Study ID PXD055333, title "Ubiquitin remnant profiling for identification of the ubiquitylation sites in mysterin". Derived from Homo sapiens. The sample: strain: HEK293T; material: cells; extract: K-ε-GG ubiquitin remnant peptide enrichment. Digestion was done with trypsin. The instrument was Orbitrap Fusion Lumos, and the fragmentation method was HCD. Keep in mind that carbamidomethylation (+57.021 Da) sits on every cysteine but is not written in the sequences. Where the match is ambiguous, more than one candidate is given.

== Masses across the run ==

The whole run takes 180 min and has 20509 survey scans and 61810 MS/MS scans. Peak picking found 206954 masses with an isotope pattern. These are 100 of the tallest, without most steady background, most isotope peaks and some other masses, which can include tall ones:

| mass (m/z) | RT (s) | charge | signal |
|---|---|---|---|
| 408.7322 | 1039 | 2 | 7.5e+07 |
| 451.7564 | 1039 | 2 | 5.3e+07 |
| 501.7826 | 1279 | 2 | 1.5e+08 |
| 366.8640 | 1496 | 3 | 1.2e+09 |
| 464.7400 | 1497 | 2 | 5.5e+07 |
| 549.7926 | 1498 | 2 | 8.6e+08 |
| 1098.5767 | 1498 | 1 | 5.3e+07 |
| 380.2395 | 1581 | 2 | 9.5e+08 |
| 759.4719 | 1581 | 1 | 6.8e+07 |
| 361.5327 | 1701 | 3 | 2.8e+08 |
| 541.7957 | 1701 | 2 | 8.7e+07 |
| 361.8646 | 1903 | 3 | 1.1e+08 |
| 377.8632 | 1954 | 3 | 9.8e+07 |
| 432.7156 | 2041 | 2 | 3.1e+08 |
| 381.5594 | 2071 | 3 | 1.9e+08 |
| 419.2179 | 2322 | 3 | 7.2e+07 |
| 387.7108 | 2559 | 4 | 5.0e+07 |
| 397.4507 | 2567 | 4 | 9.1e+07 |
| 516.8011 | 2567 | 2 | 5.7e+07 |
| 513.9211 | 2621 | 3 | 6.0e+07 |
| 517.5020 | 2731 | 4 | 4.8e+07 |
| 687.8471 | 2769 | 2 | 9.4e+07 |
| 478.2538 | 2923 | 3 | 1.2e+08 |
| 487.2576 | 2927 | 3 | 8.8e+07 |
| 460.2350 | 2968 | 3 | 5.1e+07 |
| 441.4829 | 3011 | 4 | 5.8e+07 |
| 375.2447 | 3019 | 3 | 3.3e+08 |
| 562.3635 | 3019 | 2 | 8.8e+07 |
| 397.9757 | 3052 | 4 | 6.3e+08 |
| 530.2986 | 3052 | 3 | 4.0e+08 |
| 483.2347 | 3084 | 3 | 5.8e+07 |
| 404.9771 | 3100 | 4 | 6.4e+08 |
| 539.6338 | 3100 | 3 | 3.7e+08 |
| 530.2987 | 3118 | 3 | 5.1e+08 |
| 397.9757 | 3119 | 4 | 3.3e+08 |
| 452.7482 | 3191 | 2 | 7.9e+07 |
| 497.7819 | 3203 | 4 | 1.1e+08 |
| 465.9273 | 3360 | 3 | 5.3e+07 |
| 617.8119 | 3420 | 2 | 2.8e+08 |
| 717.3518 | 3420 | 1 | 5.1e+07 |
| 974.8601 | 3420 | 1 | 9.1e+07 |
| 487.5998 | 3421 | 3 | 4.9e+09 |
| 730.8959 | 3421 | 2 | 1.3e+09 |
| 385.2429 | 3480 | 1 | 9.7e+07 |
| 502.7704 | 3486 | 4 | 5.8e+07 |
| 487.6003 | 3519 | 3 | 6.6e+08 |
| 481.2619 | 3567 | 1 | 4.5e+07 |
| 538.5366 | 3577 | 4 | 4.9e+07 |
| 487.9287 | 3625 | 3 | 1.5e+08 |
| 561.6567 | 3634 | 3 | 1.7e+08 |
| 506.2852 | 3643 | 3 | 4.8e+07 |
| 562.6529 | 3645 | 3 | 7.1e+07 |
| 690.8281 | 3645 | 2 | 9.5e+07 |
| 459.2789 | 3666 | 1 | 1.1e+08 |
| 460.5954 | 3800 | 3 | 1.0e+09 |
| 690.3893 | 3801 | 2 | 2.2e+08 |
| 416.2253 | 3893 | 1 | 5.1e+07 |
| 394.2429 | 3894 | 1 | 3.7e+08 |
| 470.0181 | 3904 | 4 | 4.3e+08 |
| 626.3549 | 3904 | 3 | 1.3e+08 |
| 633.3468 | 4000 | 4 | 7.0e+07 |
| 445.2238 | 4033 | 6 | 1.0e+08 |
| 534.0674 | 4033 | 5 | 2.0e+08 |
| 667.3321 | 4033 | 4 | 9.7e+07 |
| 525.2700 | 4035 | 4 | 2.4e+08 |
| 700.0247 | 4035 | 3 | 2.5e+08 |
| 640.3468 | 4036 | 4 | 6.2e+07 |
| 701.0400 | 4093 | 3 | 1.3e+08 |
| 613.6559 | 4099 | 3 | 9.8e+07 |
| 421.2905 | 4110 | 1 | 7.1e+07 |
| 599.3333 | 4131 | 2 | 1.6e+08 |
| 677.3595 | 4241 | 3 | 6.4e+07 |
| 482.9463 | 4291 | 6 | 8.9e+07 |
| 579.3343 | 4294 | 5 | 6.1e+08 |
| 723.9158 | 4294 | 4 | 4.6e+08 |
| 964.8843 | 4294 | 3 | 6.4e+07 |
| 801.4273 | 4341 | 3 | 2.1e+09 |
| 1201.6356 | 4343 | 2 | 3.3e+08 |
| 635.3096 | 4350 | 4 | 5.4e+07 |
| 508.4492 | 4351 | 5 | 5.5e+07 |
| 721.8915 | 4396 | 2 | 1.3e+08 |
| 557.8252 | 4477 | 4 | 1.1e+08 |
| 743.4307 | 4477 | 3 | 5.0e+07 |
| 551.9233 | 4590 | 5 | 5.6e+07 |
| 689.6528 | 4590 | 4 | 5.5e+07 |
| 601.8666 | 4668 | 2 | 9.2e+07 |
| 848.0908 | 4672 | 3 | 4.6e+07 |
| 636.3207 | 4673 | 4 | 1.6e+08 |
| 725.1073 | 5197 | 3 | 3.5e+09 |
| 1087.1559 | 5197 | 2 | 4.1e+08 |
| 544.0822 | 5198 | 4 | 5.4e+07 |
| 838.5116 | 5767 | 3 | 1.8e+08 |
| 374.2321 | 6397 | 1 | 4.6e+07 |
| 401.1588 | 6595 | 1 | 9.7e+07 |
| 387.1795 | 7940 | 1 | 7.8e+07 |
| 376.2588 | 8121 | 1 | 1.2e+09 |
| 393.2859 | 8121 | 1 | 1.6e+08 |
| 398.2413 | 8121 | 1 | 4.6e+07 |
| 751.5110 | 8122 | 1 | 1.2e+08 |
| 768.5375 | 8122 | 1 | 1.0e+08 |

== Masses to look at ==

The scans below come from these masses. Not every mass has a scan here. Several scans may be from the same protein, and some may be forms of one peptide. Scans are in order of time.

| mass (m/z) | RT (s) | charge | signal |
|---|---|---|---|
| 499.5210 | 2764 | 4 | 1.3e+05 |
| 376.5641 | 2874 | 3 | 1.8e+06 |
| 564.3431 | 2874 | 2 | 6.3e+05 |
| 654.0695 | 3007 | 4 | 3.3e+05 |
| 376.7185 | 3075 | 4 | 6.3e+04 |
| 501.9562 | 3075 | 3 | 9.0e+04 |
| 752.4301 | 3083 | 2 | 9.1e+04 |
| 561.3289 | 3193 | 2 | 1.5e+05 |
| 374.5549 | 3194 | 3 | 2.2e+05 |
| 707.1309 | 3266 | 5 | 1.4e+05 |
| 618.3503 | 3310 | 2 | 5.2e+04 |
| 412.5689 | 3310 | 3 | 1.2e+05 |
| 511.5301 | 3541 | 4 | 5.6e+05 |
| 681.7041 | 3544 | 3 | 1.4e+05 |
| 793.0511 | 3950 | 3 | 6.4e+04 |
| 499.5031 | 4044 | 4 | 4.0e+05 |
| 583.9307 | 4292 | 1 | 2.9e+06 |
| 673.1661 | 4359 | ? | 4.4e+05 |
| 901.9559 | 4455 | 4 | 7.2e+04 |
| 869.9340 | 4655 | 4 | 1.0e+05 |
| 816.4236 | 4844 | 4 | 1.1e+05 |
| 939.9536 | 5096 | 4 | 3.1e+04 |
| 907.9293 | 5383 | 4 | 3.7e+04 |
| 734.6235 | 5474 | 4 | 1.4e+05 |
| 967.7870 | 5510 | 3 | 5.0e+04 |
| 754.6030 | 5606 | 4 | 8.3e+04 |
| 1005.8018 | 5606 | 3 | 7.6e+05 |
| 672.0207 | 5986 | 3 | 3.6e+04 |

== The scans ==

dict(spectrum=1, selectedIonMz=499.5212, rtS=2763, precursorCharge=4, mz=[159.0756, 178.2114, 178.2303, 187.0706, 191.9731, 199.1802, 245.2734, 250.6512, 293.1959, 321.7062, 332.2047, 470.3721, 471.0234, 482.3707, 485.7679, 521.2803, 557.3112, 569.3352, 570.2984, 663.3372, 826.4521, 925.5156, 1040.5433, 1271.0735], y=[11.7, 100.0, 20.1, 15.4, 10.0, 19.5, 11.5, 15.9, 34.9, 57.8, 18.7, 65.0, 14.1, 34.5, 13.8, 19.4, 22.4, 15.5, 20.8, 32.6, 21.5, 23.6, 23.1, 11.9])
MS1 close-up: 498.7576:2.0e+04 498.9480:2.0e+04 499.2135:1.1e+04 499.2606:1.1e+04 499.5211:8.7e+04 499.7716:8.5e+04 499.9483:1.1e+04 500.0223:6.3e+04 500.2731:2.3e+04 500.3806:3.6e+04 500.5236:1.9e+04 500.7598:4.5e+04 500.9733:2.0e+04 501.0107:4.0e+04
Peak identities:
b4	557.3112
y5	569.3352
y10++	570.2984
y12++	663.3372
y7	826.4521
y8	925.5156
y9	1040.5433
Plausible peptides:
1. RASK[GG]IGEVDVEQHTLAK - 90%

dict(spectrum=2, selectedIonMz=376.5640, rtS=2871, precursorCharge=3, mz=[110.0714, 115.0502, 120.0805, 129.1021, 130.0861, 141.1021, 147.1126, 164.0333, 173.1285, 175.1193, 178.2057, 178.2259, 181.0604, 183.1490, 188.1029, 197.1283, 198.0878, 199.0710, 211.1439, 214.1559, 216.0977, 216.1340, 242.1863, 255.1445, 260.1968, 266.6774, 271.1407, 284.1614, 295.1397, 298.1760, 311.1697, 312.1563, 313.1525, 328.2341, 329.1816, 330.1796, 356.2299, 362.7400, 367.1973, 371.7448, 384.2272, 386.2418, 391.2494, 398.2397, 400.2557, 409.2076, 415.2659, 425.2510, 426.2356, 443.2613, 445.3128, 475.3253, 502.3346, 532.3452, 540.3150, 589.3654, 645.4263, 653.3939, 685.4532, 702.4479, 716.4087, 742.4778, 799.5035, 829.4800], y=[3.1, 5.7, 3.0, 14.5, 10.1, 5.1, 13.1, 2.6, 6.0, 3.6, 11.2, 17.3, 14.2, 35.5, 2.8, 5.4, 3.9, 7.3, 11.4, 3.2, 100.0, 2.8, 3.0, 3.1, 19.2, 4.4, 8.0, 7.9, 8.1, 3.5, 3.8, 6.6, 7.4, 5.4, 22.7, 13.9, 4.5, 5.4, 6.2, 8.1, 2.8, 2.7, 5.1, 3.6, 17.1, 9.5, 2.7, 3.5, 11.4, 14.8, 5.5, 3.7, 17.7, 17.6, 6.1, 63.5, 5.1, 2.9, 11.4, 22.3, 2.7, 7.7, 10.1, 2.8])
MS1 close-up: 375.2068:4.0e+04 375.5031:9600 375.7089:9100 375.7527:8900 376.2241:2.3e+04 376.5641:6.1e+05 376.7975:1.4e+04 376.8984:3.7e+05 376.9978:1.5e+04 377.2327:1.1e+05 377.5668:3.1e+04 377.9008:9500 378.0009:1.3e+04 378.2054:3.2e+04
Peak identities:
y1-H2O	129.1021
y1-NH3	130.0861
y1	147.1126
int IP-CO	183.1490
a2	188.1029
b2-H2O	198.0878
b2-NH3	199.0710
int IP	211.1439
b2	216.0977
y2-H2O	242.1863
y2	260.1968
int PLS	298.1760
b3-H2O	311.1697
b3-NH3	312.1563
int K[GG]I-CO	328.2341
b3	329.1816
int SK[GG]	330.1796
int K[GG]I	356.2299
y6-H2O++	391.2494
a4	398.2397
y6++	400.2557
b4-NH3	409.2076
int LSK[GG]-H2O	425.2510
b4	426.2356
int LSK[GG]	443.2613
y3	502.3346
int PLSK[GG]	540.3150
y4	589.3654
int PLSK[GG]I	653.3939
y5	702.4479
y6	799.5035
Plausible peptides:
1. SQIPLSK[GG]IK - 99%

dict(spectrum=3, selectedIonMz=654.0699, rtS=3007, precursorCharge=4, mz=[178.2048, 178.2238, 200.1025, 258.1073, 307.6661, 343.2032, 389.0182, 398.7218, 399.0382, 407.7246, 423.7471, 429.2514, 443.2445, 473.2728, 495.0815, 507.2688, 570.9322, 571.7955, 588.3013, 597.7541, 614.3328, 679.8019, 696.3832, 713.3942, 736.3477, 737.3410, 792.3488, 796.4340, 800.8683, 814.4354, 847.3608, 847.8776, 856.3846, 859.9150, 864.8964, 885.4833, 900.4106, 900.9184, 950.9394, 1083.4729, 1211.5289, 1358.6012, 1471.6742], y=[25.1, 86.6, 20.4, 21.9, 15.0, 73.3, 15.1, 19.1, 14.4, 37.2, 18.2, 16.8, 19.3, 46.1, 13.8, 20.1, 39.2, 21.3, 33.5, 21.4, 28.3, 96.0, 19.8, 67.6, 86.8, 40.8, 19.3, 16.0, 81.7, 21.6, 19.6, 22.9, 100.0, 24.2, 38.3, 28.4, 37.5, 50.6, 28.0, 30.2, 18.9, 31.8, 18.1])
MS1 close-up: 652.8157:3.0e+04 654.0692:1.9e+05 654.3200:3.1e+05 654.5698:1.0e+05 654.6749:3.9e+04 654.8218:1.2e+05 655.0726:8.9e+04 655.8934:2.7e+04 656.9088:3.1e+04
Peak identities:
int AQ	200.1025
int QE	258.1073
b4++	307.6661
b6-H2O++	398.7218
b6++	407.7246
b7++	443.2445
y5	473.2728
b8++	507.2688
b9++	571.7955
y6	588.3013
y11-NH3++	597.7541
b4	614.3328
y12++	679.8019
b5	713.3942
y13++	736.3477
y14-NH3++	792.3488
b6-H2O	796.4340
y14++	800.8683
b6	814.4354
y15-NH3++	856.3846
y15++	864.8964
b7	885.4833
y16++	900.4106
y16++ 13C	900.9184
y17++	950.9394
y10	1083.4729
y11	1211.5289
y12	1358.6012
y13	1471.6742
Plausible peptides:
1. K[GG]KDQVTAQEIFQDNHEDGPTAK - 60%
2. KK[GG]DQVTAQEIFQDNHEDGPTAK - 35%
Positional isomers that this scan does not fully resolve.

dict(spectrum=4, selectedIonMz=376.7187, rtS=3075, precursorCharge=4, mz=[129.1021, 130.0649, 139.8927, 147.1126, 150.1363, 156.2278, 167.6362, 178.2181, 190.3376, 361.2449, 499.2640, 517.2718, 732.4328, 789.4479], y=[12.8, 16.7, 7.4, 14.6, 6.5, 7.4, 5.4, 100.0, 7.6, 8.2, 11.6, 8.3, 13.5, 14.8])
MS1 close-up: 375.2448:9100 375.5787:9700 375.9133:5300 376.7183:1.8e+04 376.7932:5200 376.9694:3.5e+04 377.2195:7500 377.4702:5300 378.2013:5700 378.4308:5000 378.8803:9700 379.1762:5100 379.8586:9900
Peak identities:
y1-H2O	129.1021
y1	147.1126
y3	361.2449
b4-H2O	499.2640
b4	517.2718
y6	789.4479
Plausible peptides:
1. KTWTVVDAK[GG]TLK - 90%

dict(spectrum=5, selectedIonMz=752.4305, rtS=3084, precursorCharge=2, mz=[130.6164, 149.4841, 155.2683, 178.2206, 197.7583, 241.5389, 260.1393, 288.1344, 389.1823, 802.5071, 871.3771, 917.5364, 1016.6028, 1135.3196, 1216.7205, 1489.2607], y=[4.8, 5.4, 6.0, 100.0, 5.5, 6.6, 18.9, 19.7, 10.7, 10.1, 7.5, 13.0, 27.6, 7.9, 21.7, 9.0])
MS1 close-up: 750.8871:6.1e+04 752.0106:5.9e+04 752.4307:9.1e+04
Peak identities:
a2	260.1393
b2	288.1344
b3	389.1823
y6	802.5071
y7	917.5364
y8	1016.6028
y10	1216.7205
Plausible peptides:
1. TWTVVDAKTLK[GG]K - 55%
2. TWTVVDAK[GG]TLKK - 30%
Positional isomers that this scan does not fully resolve.

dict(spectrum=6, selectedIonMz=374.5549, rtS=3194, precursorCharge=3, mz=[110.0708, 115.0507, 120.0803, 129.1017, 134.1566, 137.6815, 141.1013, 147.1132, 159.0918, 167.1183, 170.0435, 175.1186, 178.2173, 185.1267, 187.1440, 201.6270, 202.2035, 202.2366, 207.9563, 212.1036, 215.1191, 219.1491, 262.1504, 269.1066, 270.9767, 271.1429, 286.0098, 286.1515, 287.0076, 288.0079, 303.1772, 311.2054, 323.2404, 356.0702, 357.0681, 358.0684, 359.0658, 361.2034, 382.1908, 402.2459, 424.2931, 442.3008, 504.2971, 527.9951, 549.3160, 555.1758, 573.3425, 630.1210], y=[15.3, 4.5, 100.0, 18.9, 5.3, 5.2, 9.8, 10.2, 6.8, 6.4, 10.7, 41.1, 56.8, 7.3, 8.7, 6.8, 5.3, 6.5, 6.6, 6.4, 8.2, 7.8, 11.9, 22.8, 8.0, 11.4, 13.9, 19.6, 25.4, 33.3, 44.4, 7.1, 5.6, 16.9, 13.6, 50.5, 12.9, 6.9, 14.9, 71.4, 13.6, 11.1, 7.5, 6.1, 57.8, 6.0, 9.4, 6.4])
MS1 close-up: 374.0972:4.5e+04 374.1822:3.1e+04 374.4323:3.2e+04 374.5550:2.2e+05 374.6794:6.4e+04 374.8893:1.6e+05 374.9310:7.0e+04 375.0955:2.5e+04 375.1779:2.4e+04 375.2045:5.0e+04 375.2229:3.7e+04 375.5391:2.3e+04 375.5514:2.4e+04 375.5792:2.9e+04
Peak identities:
F immonium	120.0803
y1	175.1186
y3++	201.6270
y2-NH3	286.1515
y2	303.1772
b3-H2O	323.2404
y3	402.2459
b4-H2O	424.2931
b4	442.3008
y4	549.3160
b5	573.3425
Plausible peptides:
1. KVITMFVQR - 99%

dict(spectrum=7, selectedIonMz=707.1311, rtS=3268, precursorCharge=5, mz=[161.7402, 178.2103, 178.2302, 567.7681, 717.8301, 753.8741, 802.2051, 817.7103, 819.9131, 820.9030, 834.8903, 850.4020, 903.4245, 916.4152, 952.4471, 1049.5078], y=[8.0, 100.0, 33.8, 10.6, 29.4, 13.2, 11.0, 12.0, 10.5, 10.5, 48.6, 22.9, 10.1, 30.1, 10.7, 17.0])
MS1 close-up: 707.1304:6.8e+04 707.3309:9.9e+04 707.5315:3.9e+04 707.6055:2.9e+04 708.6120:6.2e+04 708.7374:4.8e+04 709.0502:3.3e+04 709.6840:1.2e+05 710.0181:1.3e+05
Peak identities: no ion series assigned
Plausible peptides: no peptide assigned

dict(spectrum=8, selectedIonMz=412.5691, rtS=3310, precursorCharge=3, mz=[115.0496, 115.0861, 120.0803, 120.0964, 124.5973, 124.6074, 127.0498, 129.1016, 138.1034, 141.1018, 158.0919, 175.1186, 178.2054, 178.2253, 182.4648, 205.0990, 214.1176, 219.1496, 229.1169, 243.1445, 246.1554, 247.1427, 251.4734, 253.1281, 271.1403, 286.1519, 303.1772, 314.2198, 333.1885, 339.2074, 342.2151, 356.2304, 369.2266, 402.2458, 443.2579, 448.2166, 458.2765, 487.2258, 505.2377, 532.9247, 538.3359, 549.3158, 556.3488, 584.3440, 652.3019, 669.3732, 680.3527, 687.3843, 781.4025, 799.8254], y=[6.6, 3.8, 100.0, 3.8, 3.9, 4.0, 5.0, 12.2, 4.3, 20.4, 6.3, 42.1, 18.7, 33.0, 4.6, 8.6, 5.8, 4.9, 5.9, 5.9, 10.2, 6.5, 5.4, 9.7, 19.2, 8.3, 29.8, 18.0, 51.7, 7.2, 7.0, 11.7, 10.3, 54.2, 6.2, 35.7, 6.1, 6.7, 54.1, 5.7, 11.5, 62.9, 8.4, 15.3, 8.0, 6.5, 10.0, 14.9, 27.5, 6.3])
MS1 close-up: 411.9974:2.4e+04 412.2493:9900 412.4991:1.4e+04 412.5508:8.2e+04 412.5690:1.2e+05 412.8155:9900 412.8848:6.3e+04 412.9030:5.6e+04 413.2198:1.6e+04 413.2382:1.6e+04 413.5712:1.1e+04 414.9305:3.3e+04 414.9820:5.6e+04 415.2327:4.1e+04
Compared with scan 6, the neutral mass is about 114.04 Da heavier. The peaks in common include that scan's y1, y2, y3 and y4. Shifted by that mass: scan 6's b4 to 556.3488, b5 to 687.3843.
Peak identities:
F immonium	120.0803
y1-NH3	158.0919
y1	175.1186
b3-H2O++	219.1496
int FV	247.1427
y2-NH3	286.1519
y2	303.1772
a2	314.2198
b2	342.2151
y3	402.2458
b4-H2O	538.3359
y4	549.3158
b4	556.3488
b5-H2O	669.3732
y5	680.3527
b5	687.3843
y6	781.4025
Plausible peptides:
1. K[GG]VITMFVQR - 99%

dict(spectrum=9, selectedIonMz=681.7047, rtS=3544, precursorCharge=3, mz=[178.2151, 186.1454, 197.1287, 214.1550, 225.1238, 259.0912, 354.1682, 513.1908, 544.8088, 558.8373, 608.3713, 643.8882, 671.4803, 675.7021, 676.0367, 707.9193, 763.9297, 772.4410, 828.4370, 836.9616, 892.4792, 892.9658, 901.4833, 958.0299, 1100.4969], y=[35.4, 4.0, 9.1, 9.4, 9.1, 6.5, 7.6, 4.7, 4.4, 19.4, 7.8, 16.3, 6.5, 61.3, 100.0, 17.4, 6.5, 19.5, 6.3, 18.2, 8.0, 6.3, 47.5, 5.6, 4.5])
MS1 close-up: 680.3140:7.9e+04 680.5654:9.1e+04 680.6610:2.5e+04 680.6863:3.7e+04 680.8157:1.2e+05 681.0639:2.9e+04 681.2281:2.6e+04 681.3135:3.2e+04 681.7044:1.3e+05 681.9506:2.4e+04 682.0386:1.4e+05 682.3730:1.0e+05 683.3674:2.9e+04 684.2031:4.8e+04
Peak identities:
a2	214.1550
b2-NH3	225.1238
int EE	259.0912
b3-NH3	354.1682
y8++	558.8373
y9++	608.3713
y10++	643.8882
parent-H2O+++	675.7021
parent-NH3+++	676.0367
y11++	707.9193
y12-NH3++	763.9297
y12++	772.4410
y13++	836.9616
y14-H2O++	892.4792
y14-NH3++	892.9658
y14++	901.4833
y15++	958.0299
Plausible peptides:
1. QLEEEQAVRPK[GG]YLLGR - 99%

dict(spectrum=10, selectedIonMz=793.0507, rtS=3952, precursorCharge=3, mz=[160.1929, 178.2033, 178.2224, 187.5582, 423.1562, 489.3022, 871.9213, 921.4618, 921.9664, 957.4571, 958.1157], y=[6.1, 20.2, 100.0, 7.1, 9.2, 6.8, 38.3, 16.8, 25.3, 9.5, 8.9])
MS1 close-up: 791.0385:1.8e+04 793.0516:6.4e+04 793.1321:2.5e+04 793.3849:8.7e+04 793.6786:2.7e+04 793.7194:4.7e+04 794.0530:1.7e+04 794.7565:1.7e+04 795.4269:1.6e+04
Peak identities:
b4	423.1562
y13++	871.9213
y14++	921.4618
y14++ 13C	921.9664
Plausible peptides:
1. YGSDIVPFSKVDEEQMK[GG]YK - 30%
2. YGSDIVPFSK[GG]VDEEQMKYK - 20%
Positional isomers that this scan does not fully resolve.

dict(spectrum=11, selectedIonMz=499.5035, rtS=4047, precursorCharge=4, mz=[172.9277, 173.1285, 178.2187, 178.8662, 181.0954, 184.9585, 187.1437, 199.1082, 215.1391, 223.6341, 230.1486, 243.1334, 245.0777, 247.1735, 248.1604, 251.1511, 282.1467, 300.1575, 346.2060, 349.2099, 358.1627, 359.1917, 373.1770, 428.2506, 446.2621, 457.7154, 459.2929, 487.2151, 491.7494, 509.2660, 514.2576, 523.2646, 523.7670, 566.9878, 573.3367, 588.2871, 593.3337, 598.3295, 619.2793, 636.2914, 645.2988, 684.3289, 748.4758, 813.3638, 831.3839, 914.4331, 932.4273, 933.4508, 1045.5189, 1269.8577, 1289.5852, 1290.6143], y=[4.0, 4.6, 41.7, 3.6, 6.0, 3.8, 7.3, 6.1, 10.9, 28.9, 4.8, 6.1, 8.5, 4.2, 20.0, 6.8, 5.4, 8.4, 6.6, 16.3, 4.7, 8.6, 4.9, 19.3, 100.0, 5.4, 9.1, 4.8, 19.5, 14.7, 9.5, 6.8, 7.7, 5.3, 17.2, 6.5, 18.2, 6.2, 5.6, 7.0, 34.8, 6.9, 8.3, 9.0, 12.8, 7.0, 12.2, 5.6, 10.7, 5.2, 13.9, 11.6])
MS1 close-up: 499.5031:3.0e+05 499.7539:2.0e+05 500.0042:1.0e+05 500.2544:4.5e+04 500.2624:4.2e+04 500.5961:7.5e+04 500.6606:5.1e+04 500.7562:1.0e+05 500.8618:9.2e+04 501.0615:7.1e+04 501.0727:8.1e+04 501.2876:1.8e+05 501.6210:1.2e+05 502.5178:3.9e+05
Peak identities:
int TL-CO	187.1437
int PT	199.1082
int TL	215.1391
y4++	223.6341
y2-H2O	230.1486
int LE	243.1334
int DE	245.0777
y2	248.1604
int PTT-H2O	282.1467
int PTT	300.1575
y3	349.2099
int LED	358.1627
int EKT	359.1917
y4-H2O	428.2506
y4	446.2621
b7-H2O++	457.7154
b3	487.2151
b8-H2O++	514.2576
b8++	523.2646
y9-NH3++	523.7670
y5	593.3337
b10-H2O++	636.2914
b10++	645.2988
b6-H2O	813.3638
b6	831.3839
b7-H2O	914.4331
b7	932.4273
y8-NH3	933.4508
b8	1045.5189
b10	1289.5852
Plausible peptides:
1. K[GG]DEKTDTLEDLFPTTK - 65%
2. KDEK[GG]TDTLEDLFPTTK - 30%
Positional isomers that this scan does not fully resolve.

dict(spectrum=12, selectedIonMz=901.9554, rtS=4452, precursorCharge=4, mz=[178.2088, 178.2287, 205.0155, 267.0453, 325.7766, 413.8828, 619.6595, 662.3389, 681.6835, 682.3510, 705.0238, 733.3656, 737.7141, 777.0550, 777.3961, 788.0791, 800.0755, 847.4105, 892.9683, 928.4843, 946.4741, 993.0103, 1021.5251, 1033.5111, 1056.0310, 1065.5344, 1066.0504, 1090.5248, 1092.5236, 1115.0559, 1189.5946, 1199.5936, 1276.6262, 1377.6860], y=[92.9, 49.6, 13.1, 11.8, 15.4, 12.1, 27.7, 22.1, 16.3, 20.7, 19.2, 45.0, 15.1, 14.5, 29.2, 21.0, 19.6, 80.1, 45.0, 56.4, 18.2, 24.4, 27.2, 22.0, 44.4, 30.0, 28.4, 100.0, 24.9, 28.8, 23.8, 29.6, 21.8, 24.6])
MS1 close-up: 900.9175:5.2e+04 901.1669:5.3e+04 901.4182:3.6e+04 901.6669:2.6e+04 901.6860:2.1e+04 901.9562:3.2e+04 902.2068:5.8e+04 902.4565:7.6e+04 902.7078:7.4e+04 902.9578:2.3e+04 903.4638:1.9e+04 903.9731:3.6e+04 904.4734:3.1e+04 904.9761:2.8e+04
Peak identities:
b18+++	662.3389
y6	733.3656
b22+++	777.0550
b22+++ 13C	777.3961
y7	847.4105
b16++	892.9683
b17++	928.4843
y8	946.4741
b18++	993.0103
b19++	1021.5251
y9	1033.5111
b20-H2O++	1056.0310
y10	1090.5248
y11	1189.5946
b23-H2O++	1199.5936
y12	1276.6262
y13	1377.6860
Plausible peptides:
1. K[GG]LKTEQGGAHFSVSSLAEGSVTSVGSVNPAENFR - 45%
2. KLK[GG]TEQGGAHFSVSSLAEGSVTSVGSVNPAENFR - 40%
Positional isomers that this scan does not fully resolve.

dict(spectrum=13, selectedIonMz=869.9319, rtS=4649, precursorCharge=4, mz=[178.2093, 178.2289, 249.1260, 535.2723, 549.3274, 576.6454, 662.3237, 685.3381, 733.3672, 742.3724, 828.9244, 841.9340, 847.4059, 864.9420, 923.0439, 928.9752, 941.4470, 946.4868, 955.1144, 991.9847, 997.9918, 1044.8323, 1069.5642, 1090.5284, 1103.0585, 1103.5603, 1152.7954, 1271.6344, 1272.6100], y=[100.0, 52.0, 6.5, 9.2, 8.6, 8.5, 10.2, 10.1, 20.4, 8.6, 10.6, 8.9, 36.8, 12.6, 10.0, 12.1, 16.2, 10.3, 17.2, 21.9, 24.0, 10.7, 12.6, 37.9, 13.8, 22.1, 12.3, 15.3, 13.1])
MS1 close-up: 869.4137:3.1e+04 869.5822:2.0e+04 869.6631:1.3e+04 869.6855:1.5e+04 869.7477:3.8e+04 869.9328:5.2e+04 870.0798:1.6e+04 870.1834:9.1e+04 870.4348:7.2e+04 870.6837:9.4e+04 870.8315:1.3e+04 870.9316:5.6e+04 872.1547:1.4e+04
Peak identities:
b12++	685.3381
y6	733.3672
b15++	828.9244
y7	847.4059
b17++	928.9752
y8	946.4868
b19-H2O++	991.9847
y10	1090.5284
Plausible peptides:
1. LK[GG]TEQGGAHFSVSSLAEGSVTSVGSVNPAENFR - 60%

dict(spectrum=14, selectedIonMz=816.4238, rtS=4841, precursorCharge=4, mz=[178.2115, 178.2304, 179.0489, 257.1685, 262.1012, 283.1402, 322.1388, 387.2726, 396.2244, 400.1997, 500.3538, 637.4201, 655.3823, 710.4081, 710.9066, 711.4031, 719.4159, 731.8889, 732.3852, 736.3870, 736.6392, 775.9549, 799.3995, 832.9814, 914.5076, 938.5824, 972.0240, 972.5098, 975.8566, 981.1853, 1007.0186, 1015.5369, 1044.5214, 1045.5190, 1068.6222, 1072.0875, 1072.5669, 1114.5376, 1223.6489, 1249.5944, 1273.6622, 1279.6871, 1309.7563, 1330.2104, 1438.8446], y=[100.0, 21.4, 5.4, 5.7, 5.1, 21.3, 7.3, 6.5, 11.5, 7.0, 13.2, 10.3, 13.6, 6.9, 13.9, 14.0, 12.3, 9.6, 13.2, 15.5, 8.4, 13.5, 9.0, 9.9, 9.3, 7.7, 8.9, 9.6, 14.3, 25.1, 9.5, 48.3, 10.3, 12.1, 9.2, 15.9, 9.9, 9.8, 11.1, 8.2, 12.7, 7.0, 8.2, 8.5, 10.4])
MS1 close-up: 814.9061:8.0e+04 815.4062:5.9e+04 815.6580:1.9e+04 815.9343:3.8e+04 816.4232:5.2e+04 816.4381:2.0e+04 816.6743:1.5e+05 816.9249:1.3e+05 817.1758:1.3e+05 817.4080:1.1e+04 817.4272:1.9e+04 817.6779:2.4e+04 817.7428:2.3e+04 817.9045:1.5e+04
Peak identities: no ion series assigned
Plausible peptides: unassigned

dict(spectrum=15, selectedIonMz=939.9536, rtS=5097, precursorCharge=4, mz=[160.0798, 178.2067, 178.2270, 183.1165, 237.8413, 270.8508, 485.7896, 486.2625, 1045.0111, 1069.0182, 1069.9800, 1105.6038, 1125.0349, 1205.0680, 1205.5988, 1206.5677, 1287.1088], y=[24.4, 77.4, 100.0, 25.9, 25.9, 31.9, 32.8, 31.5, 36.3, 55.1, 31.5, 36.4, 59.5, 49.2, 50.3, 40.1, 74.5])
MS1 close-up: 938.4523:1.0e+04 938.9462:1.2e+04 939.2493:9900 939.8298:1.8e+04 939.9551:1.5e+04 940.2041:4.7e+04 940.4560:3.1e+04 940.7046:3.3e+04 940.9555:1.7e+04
Peak identities:
b4	486.2625
y9	1105.6038
y19++	1125.0349
y20++	1205.0680
Plausible peptides:
1. KEDIQK[GG]ETVYCLNDDDETEVLKEDIIQGFR - 35%
2. K[GG]EDIQKETVYCLNDDDETEVLKEDIIQGFR - 25%
Positional isomers that this scan does not fully resolve.

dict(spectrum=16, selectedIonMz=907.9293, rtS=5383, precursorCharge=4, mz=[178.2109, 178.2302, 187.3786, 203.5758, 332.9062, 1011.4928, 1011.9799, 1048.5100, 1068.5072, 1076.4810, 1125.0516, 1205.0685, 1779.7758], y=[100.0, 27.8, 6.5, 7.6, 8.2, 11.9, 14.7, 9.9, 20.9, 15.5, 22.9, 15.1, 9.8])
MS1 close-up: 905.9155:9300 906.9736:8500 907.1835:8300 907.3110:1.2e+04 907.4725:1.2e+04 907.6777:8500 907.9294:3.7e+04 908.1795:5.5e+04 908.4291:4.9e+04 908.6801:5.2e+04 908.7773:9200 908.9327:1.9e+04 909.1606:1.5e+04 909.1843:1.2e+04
Peak identities:
y17++	1011.4928
y25+++	1048.5100
y18++	1068.5072
y19++	1125.0516
y20++	1205.0685
Plausible peptides:
1. EDIQK[GG]ETVYCLNDDDETEVLKEDIIQGFR - 60%

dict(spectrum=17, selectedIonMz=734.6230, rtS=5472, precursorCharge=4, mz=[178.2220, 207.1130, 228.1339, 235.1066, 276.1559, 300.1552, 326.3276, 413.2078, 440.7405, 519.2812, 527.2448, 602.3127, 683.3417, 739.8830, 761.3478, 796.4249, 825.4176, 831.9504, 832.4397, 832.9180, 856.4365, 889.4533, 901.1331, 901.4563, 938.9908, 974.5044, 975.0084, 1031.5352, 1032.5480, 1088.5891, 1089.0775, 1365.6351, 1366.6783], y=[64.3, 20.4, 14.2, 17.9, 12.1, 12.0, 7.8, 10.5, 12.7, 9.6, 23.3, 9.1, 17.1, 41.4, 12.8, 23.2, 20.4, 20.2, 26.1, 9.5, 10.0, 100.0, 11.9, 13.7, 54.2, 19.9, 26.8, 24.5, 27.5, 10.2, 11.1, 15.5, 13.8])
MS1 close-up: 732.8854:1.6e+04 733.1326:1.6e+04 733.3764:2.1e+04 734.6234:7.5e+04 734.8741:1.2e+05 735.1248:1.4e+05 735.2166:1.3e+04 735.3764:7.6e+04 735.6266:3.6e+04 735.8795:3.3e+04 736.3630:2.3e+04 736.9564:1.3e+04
Peak identities:
a2	207.1130
int LN	228.1339
b2	235.1066
y2	276.1559
int DAL	300.1552
y4	519.2812
int PTEAQ	527.2448
y11++	683.3417
y12++	739.8830
b7	761.3478
y13++	796.4249
y14++	831.9504
y6	832.4397
b8-H2O	856.4365
y15++	889.4533
y24+++	901.1331
y16++	938.9908
y17++	974.5044
y17++ 13C	975.0084
y18++	1031.5352
Plausible peptides:
1. YAPTEAQLNAVDALIDSMSLAK[GG]KDEK - 75%
2. YAPTEAQLNAVDALIDSMSLAKK[GG]DEK - 20%
3. YAPTEAQLNAVDALIDSMSLAKKDEK[GG] - 5%
Positional isomers that this scan does not fully resolve.

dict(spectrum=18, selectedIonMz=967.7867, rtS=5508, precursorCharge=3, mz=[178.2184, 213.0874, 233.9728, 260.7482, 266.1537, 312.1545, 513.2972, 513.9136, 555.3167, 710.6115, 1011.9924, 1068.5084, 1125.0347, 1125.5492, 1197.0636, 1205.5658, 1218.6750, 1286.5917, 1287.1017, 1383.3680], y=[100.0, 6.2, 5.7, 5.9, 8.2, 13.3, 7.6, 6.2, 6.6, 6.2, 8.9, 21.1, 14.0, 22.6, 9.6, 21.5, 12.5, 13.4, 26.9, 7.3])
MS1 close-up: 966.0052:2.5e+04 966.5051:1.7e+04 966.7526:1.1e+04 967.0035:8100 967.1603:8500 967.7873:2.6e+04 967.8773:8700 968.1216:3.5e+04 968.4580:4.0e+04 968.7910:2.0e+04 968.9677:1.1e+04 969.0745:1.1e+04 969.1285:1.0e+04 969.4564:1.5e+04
Peak identities:
b2-H2O	213.0874
b3-H2O	312.1545
y18++	1068.5084
y19++	1125.0347
y10	1218.6750
y21++	1286.5917
y21++ 13C	1287.1017
Plausible peptides:
1. ETVYCLNDDDETEVLKEDIIQGFR - 60%

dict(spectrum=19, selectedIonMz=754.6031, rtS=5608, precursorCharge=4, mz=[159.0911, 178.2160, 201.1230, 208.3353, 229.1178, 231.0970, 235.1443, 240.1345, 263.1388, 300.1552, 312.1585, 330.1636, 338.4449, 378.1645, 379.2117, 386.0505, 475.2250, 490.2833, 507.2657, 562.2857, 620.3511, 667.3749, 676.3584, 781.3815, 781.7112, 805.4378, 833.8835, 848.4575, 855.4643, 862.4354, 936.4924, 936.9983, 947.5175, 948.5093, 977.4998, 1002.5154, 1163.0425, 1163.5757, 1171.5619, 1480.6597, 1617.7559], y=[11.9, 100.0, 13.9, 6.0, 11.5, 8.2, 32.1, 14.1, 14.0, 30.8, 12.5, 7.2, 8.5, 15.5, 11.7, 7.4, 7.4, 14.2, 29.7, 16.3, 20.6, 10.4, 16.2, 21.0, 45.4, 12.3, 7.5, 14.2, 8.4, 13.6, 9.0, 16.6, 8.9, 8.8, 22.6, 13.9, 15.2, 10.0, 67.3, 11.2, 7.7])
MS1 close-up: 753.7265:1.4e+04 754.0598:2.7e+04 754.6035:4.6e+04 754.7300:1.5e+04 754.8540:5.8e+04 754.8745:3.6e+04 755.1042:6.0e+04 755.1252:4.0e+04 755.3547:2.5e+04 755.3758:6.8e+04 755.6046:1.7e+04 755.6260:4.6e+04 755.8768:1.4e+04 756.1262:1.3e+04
Peak identities:
b2	231.0970
b3-H2O	312.1585
b3	330.1636
y3	379.2117
b4-H2O	475.2250
y4	507.2657
y5	620.3511
y7	848.4575
y8	977.4998
Plausible peptides:
1. ETVYCLNDDDETEVLK[GG]EDIIQGFR - 90%

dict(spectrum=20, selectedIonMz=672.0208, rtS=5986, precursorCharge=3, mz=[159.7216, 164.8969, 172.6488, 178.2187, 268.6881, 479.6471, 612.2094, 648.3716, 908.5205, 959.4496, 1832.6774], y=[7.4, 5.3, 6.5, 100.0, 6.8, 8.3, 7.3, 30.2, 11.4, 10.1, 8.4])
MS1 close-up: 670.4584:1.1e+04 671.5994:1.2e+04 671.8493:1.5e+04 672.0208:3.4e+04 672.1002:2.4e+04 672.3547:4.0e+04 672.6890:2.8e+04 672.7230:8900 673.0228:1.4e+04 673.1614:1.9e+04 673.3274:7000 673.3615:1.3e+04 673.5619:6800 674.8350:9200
Peak identities:
y6	648.3716
y8	908.5205
b7	959.4496
Plausible peptides:
1. K[GG]CDISLQFFLPFSLGK - 60%

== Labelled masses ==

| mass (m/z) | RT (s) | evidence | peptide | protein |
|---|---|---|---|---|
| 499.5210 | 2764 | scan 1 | RASK[GG]IGEVDVEQHTLAK | CCNB1 |
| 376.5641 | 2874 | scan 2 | SQIPLSK[GG]IK | XRCC5 |
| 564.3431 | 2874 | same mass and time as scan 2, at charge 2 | SQIPLSK[GG]IK | XRCC5 |
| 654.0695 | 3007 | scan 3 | K[GG]KDQVTAQEIFQDNHEDGPTAK (site uncertain) | XRCC5 |
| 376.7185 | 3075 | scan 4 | KTWTVVDAK[GG]TLK | XRCC5 |
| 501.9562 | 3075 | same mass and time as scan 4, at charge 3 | KTWTVVDAK[GG]TLK | XRCC5 |
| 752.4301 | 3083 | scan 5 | TWTVVDAKTLK[GG]K (site uncertain) | XRCC5 |
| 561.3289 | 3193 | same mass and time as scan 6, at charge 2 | KVITMFVQR | XRCC5 |
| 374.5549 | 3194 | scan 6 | KVITMFVQR | XRCC5 |
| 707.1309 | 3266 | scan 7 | unassigned | - |
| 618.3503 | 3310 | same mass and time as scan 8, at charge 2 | K[GG]VITMFVQR | XRCC5 |
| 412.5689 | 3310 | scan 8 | K[GG]VITMFVQR | XRCC5 |
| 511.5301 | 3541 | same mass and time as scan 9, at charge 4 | QLEEEQAVRPK[GG]YLLGR | CCNB1 |
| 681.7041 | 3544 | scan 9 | QLEEEQAVRPK[GG]YLLGR | CCNB1 |
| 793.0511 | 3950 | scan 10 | YGSDIVPFSKVDEEQMK[GG]YK (only a guess) | XRCC5, if the peptide is right |
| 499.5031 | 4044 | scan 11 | K[GG]DEKTDTLEDLFPTTK (site uncertain) | XRCC5 |
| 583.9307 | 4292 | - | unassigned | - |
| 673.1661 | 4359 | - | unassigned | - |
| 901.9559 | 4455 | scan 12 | K[GG]LKTEQGGAHFSVSSLAEGSVTSVGSVNPAENFR (site uncertain) | XRCC5 |
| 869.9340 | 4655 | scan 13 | LK[GG]TEQGGAHFSVSSLAEGSVTSVGSVNPAENFR (uncertain) | XRCC5, if the peptide is right |
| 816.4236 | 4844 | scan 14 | unassigned | - |
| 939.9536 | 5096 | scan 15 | KEDIQK[GG]ETVYCLNDDDETEVLKEDIIQGFR (only a guess) | XRCC5, if the peptide is right |
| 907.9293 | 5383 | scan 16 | EDIQK[GG]ETVYCLNDDDETEVLKEDIIQGFR (uncertain) | XRCC5, if the peptide is right |
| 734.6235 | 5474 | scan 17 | YAPTEAQLNAVDALIDSMSLAK[GG]KDEK (site uncertain) | XRCC5 |
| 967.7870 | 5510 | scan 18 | ETVYCLNDDDETEVLKEDIIQGFR (uncertain) | XRCC5, if the peptide is right |
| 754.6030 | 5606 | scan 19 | ETVYCLNDDDETEVLK[GG]EDIIQGFR | XRCC5 |
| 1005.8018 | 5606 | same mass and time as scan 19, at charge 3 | ETVYCLNDDDETEVLK[GG]EDIIQGFR | XRCC5 |
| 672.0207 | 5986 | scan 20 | K[GG]CDISLQFFLPFSLGK (uncertain) | XRCC5, if the peptide is right |

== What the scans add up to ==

- Scans 1 and 9: 2 peptides of G2/mitotic-specific cyclin-B1 (CCNB1, P14635). These scans cover residues 180-195 and 308-324 of its 433 residues.
- Scans 2, 3, 4, 5, 6, 8, 11, 12, 17 and 19: 9 peptides of X-ray repair cross-complementing protein 5 (XRCC5, P13010). These scans cover residues 36-44, 274-286, 292-315, 444-481, 526-534 and 544-599 of its 732 residues. Scans 10, 13, 15, 16, 18 and 20 may belong here too.